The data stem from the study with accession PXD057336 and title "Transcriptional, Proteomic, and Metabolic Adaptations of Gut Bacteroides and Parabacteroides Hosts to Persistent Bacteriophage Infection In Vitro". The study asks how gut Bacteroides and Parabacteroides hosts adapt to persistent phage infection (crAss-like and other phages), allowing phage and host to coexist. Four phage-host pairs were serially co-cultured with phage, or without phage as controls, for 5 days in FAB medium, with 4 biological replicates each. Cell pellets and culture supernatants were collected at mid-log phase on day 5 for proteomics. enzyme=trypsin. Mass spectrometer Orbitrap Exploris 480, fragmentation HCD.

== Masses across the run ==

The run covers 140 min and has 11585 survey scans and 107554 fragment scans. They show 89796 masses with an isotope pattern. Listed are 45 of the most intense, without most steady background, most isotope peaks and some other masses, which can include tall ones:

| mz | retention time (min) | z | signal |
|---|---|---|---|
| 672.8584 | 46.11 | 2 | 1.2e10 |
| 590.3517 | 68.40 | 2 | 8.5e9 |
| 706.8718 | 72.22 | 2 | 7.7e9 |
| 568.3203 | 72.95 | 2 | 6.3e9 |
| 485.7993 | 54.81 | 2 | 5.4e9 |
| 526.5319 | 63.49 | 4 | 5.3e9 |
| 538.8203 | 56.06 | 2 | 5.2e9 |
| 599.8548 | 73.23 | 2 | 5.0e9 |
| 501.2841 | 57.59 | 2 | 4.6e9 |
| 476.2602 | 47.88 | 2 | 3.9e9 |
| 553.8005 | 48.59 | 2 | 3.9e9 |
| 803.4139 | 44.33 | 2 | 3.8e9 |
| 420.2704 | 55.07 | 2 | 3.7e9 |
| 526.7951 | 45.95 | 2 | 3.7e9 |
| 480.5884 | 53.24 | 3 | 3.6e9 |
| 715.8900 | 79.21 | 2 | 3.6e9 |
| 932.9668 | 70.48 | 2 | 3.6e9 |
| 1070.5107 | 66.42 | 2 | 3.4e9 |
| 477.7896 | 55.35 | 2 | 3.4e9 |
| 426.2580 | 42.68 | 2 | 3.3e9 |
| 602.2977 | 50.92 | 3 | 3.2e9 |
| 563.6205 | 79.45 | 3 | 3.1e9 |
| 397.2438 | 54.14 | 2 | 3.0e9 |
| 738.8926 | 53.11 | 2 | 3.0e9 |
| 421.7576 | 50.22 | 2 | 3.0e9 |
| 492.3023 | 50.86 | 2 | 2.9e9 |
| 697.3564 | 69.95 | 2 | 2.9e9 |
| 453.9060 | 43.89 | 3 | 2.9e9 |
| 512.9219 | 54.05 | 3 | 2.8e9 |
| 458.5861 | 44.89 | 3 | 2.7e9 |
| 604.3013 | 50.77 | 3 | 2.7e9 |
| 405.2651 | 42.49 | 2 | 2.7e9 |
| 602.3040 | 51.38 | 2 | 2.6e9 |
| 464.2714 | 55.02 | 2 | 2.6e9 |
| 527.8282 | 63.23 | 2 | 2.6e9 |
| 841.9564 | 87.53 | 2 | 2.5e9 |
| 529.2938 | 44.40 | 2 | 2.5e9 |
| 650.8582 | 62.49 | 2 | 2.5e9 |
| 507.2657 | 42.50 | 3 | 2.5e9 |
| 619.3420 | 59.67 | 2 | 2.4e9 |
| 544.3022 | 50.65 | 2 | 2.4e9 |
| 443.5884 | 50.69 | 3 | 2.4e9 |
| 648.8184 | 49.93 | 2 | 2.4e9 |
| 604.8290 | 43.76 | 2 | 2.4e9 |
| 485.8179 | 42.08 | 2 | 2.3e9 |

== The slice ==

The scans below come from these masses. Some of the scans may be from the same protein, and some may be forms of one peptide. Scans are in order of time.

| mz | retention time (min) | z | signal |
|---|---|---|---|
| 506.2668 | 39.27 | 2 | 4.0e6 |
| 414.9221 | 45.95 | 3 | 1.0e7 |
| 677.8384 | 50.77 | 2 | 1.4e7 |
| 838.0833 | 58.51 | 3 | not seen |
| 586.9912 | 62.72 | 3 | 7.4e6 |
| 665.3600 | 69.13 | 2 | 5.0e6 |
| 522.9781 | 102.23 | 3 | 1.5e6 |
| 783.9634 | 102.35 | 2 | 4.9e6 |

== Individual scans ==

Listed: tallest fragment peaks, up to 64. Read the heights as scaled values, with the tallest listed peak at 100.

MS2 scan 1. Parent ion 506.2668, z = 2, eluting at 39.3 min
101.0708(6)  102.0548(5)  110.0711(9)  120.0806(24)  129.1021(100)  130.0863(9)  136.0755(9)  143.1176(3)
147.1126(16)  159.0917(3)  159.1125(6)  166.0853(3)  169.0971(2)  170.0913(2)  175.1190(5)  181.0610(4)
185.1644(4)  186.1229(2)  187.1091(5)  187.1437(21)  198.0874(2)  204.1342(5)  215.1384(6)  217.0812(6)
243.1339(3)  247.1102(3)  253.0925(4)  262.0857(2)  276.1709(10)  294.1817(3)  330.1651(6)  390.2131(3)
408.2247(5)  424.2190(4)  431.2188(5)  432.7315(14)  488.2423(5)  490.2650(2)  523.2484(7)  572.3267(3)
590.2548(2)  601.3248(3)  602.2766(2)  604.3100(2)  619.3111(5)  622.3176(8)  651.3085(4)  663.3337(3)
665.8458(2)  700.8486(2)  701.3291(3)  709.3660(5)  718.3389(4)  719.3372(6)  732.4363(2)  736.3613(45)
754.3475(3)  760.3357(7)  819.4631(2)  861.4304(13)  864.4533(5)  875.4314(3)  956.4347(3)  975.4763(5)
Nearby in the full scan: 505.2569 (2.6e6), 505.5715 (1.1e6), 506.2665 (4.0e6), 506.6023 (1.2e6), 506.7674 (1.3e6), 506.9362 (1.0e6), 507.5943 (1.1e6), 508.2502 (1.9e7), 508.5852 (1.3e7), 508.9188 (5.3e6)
Explained peaks:
y1+ 147.11
y2+ 294.18
y3+ 408.22
y4+ 523.25
y5+ 622.32
y6+ 736.36
y7+ 864.45
y7++ 432.73
b2+ 276.17
b3+ 390.21
b5+ 604.31
b6+ 718.34
y1-H2O+ 129.10
y1-NH3+ 130.09
y6-NH3+ 719.34
y7-NH3++ 424.22
b6-NH3+ 701.33
imm(F) 120.08
Peptide matches: {"FKNVDNFK": "confident, 99%"}
Source protein: TonB-dependent receptor (DWX27_16325, A0AAQ0LMQ8, Bacteroides intestinalis)

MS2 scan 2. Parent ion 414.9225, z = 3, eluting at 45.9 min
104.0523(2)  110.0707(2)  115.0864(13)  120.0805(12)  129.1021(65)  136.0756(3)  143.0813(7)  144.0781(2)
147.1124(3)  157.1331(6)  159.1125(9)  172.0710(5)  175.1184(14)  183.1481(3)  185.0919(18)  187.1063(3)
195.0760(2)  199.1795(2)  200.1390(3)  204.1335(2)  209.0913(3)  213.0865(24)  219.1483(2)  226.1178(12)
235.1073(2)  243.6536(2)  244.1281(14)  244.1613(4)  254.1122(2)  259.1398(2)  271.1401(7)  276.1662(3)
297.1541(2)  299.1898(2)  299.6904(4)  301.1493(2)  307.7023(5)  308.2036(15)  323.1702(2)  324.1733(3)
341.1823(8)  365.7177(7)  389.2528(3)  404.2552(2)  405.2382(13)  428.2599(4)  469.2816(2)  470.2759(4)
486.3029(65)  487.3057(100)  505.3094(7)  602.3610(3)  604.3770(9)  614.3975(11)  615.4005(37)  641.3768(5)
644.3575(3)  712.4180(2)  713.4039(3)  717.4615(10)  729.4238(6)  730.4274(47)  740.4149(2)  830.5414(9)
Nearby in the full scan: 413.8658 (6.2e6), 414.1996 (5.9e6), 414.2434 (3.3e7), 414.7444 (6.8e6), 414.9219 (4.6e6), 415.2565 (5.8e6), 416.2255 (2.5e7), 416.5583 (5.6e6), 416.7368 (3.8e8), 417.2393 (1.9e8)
Explained peaks:
y1+ 175.12
y4+ 505.31
y5+ 604.38
y6+ 717.46
y7+ 830.54
b2+ 143.08
a2+ 115.09
int. NGV 271.14
Peptide matches: {"AANGVILVTTKR": "fairly confident, 95%"}
Source protein: TonB-dependent receptor (DWX27_16325, A0AAQ0LMQ8, Bacteroides intestinalis)

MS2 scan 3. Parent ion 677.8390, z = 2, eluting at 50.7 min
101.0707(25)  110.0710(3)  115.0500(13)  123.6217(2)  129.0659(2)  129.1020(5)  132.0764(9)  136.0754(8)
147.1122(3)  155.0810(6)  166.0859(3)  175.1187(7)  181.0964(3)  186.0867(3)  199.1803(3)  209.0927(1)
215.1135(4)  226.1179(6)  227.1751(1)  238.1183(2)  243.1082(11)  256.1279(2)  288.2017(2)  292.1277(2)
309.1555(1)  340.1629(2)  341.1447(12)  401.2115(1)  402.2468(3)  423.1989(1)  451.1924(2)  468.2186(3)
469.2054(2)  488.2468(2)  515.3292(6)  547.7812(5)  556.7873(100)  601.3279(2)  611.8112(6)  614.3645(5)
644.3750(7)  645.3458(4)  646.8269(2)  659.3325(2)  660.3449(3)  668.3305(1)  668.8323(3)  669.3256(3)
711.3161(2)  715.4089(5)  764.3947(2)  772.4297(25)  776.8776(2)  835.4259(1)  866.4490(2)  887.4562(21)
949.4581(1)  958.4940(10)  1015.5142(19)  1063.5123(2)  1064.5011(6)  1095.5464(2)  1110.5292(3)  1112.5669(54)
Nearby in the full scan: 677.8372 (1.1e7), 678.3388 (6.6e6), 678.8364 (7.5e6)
Explained peaks:
y1+ 175.12
y2+ 288.20
y3+ 402.25
y4+ 515.33
y5+ 644.38
y6+ 715.41
y7+ 772.43
y8+ 887.46
y9+ 958.49
y10+ 1015.51
y11+ 1112.57
y11++ 556.79
b2+ 115.05
b3+ 243.11
b4+ 340.16
b6+ 468.22
y11-NH3+ 1095.55
y11-H2O++ 547.78
y12-H2O++ 611.81
b6-NH3+ 451.19
a3+ 215.11
parent-H2O++ 668.83
parent-NH3++ 669.33
int. GA 129.07
int. PG 155.08
int. GQ 186.09
int. QP 226.12
int. PGAD 341.14
int. PGADGA 469.21
imm(Q) 101.07
Peptide matches: {"GGQPGADGAELNIR": "confident, 99%"}
Source protein: TonB-dependent receptor (DWX27_16325, A0AAQ0LMQ8, Bacteroides intestinalis)

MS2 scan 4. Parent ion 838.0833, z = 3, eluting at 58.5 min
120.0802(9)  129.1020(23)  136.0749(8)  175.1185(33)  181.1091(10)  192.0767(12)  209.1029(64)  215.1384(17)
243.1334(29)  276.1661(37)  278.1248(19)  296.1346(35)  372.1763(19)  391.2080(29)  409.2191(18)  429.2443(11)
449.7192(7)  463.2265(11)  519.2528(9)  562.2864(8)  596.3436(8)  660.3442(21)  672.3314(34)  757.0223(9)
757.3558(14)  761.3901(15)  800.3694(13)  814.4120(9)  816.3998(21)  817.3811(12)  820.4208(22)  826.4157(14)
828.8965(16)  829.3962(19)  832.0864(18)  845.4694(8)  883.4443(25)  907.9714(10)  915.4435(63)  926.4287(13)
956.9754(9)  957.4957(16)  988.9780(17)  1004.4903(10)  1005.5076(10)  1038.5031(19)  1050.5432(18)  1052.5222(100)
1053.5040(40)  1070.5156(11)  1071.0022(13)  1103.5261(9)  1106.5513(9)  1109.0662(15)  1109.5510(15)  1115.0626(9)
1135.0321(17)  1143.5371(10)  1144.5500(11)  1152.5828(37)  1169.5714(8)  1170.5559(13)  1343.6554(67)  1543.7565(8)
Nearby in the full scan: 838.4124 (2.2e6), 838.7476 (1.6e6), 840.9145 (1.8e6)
Explained peaks:
y1+ 175.12
y2+ 276.17
y4+ 519.25
y6+ 761.39
y11+ 1343.66
y11++ 672.33
y13+ 1543.76
y19++ 1052.52
y20++ 1109.07
y21++ 1152.58
y22+++ 814.41
b2+ 209.10
b3+ 296.13
b4+ 409.22
b9++ 449.72
b22++ 1169.57
b3-H2O+ 278.12
b4-H2O+ 391.21
b11-H2O+ 1038.50
b19-NH3++ 988.98
a2+ 181.11
parent-H2O+++ 832.09
imm(F) 120.08
Peptide matches: {"AHSLPSTFGASLPEENINKQDTR": "fairly confident, 90%"}
Source protein: TonB-dependent receptor (DWX27_16325, A0AAQ0LMQ8, Bacteroides intestinalis)

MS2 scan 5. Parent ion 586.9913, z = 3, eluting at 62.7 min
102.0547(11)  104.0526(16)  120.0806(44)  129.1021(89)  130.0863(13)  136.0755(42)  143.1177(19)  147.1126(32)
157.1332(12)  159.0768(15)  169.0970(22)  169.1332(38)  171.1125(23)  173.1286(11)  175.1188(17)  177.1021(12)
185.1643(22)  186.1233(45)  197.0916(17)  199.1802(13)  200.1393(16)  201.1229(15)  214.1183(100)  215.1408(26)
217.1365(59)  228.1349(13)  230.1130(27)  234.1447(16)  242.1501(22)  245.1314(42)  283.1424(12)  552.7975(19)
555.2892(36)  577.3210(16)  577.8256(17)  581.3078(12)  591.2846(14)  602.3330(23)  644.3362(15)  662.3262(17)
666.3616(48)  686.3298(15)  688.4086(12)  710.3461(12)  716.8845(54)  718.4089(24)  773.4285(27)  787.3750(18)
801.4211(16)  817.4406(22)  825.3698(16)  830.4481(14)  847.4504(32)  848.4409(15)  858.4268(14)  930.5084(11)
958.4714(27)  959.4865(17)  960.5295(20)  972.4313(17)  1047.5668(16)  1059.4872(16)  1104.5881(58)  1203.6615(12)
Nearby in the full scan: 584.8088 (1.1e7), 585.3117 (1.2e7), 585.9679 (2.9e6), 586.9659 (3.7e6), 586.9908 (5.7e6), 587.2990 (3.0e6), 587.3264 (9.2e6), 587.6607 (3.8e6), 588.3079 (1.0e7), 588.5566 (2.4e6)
Explained peaks:
y1+ 147.11
y2+ 234.14
y7+ 718.41
y8+ 847.45
y9+ 960.53
y10+ 1047.57
y11+ 1104.59
y11++ 552.80
y12+ 1203.66
y12++ 602.33
y14++ 666.36
y15++ 716.88
y16++ 773.43
y17++ 830.45
b2+ 214.12
y1-H2O+ 129.10
y1-NH3+ 130.09
y4-NH3++ 201.12
b2-NH3+ 197.09
a2+ 186.12
int. GAV 228.13
int. TGA 230.11
imm(E) 102.05
Peptide matches: {"VNLTGAVGSIEGDKLASK": "confident, 99%"}
Source protein: TonB-dependent receptor (DWX27_16325, A0AAQ0LMQ8, Bacteroides intestinalis)
Probable co-eluting peptide: LMLLSAASNATMPSHSK, 3+, precursor 586.97. Ions: b2+ 245.13, y5+ 555.29, y6+ 686.33, y7+ 787.38, y10+ 1059.49

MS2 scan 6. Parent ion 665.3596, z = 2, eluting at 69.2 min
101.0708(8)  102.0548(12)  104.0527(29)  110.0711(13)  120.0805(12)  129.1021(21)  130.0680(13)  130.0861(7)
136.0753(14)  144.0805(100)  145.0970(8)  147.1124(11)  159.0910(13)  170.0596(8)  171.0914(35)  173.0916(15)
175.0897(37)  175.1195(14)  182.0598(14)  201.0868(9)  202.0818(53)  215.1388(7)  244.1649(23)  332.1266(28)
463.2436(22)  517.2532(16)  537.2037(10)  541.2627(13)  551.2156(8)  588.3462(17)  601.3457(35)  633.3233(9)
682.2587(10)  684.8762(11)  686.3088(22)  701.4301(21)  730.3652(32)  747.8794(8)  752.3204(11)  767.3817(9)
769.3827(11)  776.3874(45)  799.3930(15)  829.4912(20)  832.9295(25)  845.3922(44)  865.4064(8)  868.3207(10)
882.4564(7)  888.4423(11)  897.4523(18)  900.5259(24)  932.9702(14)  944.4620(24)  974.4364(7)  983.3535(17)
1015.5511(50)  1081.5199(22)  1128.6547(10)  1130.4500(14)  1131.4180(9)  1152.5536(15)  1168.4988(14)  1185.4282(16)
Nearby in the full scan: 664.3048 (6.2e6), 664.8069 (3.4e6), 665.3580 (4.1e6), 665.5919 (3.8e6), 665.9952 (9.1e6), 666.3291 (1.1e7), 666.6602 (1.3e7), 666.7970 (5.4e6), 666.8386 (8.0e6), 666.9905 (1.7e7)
Explained peaks:
y1+ 175.12
y5+ 588.35
y6+ 701.43
y7+ 829.49
y8+ 900.53
y9+ 1015.55
b2+ 202.08
imm(Q) 101.07
Peptide matches: {"SNIDAQINSVLR": "confident, 99%"}
Source protein: TonB-dependent receptor (DWX27_16325, A0AAQ0LMQ8, Bacteroides intestinalis)
Probable co-eluting peptide: MAELGTQLAHVDGGVPNMR, 3+, precursor 666.00. Ions: b3+ 332.13, y4+ 517.25, y7+ 730.37, y8+ 845.39, y9+ 944.46, y10+ 1081.52, y11+ 1152.55

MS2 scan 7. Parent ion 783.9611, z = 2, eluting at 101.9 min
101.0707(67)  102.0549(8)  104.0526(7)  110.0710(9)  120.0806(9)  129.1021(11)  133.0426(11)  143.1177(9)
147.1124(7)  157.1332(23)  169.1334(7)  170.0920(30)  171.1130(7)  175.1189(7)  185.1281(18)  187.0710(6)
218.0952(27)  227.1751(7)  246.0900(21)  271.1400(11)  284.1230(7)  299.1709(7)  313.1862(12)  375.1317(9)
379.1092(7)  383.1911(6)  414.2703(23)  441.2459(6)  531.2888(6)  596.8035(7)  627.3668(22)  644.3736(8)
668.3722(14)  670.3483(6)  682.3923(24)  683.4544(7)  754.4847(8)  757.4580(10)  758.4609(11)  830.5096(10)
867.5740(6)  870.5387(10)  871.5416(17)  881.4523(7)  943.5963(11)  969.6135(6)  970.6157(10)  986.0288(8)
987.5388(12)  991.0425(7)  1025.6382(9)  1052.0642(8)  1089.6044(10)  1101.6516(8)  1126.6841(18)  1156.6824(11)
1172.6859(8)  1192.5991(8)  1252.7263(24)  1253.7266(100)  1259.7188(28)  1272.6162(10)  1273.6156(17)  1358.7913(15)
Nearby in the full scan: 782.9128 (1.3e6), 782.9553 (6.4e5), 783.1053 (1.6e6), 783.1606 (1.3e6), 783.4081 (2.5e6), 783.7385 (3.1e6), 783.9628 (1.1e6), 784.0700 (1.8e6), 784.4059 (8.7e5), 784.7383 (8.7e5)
Explained peaks:
y1+ 147.11
y4+ 414.27
y7+ 683.45
y8+ 754.48
y9+ 867.57
y11+ 1025.64
y12+ 1126.68
b2+ 171.11
b5+ 441.25
y1-H2O+ 129.10
a2+ 143.12
Peptide matches: {"AVGNVTSALAGLVPGLK": "fairly confident, 90%"}
Source protein: TonB-dependent receptor (DWX27_16325, A0AAQ0LMQ8, Bacteroides intestinalis)
Probable co-eluting peptide: NMETGEQSLVSAEELIQTLKK, 3+, precursor 783.40. Ions: b2+ 246.09, b3+ 375.13, y9+ 1101.65, y10+ 1172.69, y11+ 1259.72, y12+ 1358.79

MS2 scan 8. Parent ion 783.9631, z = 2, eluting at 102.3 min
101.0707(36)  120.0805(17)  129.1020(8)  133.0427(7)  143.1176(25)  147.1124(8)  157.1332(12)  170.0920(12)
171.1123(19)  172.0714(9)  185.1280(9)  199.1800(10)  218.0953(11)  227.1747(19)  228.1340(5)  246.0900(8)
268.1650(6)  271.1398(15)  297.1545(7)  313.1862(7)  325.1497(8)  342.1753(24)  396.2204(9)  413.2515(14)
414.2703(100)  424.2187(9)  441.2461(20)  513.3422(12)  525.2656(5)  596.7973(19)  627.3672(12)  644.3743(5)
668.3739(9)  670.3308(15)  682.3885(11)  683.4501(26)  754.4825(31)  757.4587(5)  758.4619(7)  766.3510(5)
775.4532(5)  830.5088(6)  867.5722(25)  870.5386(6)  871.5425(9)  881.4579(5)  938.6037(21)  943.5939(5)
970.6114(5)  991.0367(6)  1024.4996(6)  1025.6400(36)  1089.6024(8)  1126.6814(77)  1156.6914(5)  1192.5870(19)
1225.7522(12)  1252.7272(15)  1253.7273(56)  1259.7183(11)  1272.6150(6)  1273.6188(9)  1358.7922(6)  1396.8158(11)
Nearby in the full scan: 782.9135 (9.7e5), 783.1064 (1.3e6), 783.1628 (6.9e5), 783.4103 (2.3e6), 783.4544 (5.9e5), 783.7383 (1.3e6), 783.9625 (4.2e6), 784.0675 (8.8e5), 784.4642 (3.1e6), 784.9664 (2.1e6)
The same precursor as scan 7 and at about the same time. The peaks in common include that scan's b5+, y1+, y4+, y7+, y8+, y9+, y11+ and y12+.
Explained peaks:
y1+ 147.11
y4+ 414.27
y5+ 513.34
y7+ 683.45
y8+ 754.48
y9+ 867.57
y10+ 938.60
y11+ 1025.64
y12+ 1126.68
y13+ 1225.75
y15+ 1396.82
b2+ 171.11
b3+ 228.13
b4+ 342.18
b5+ 441.25
y1-H2O+ 129.10
b4-NH3+ 325.15
b5-NH3+ 424.22
b6-NH3+ 525.27
a2+ 143.12
a5+ 413.25
parent-NH3++ 775.45
int. AL-CO 157.13
int. GN 172.07
int. AL 185.13
int. PGL 268.17
int. VGN 271.14
int. ALAG 313.19
Peptide matches: {"AVGNVTSALAGLVPGLK": "confident, 99%"}
Source protein: TonB-dependent receptor (DWX27_16325, A0AAQ0LMQ8, Bacteroides intestinalis)

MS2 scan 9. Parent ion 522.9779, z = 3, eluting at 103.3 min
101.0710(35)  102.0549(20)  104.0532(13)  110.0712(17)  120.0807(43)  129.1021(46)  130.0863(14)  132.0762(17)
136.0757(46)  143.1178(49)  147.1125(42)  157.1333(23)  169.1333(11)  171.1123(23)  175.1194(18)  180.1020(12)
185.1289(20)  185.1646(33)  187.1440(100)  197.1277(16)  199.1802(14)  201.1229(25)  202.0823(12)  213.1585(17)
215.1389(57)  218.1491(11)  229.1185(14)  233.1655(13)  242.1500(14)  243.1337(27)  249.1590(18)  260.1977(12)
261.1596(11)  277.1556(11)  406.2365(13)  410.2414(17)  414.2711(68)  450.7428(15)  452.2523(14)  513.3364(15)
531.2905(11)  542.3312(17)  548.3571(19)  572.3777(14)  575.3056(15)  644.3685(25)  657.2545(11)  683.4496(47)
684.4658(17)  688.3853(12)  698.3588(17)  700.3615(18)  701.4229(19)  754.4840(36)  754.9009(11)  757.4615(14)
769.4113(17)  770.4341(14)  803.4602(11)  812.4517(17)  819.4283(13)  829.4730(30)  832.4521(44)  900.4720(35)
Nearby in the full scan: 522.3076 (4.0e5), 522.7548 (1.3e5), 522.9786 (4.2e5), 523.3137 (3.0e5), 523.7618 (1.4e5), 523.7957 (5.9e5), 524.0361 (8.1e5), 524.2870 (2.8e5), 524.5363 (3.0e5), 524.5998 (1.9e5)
Same neutral mass as scan 8, at another charge. Recurring here: scan 8's b2+, y1+, y4+, y5+, y7+ and y8+.
Explained peaks:
y1+ 147.11
y2+ 260.20
y4+ 414.27
y5+ 513.34
y7+ 683.45
y8+ 754.48
b2+ 171.11
b8+ 700.36
y1-H2O+ 129.10
y1-NH3+ 130.09
a2+ 143.12
int. LAG 242.15
Peptide matches: {"AVGNVTSALAGLVPGLK": "confident, 99%"}
Source protein: TonB-dependent receptor (DWX27_16325, A0AAQ0LMQ8, Bacteroides intestinalis)

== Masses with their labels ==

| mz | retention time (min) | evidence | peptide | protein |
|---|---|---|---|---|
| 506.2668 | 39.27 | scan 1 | FKNVDNFK | TonB-dependent receptor (A0AAQ0LMQ8) |
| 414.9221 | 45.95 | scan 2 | AANGVILVTTKR | TonB-dependent receptor (A0AAQ0LMQ8) |
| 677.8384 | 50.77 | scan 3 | GGQPGADGAELNIR | TonB-dependent receptor (A0AAQ0LMQ8) |
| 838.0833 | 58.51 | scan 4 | AHSLPSTFGASLPEENINKQDTR | TonB-dependent receptor (A0AAQ0LMQ8) |
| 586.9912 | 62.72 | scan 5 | VNLTGAVGSIEGDKLASK | TonB-dependent receptor (A0AAQ0LMQ8) |
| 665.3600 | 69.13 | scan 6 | SNIDAQINSVLR | TonB-dependent receptor (A0AAQ0LMQ8) |
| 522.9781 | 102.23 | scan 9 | AVGNVTSALAGLVPGLK | TonB-dependent receptor (A0AAQ0LMQ8) |
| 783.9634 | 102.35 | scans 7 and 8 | AVGNVTSALAGLVPGLK | TonB-dependent receptor (A0AAQ0LMQ8) |

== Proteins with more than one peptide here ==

- Scans 1, 2, 3, 4, 5, 6, 7, 8 and 9: 7 peptides of TonB-dependent receptor (DWX27_16325, A0AAQ0LMQ8, Bacteroides intestinalis). These scans cover residues 130-164, 169-182, 224-235, 358-369, 642-649 and 739-761 of its 1036 residues.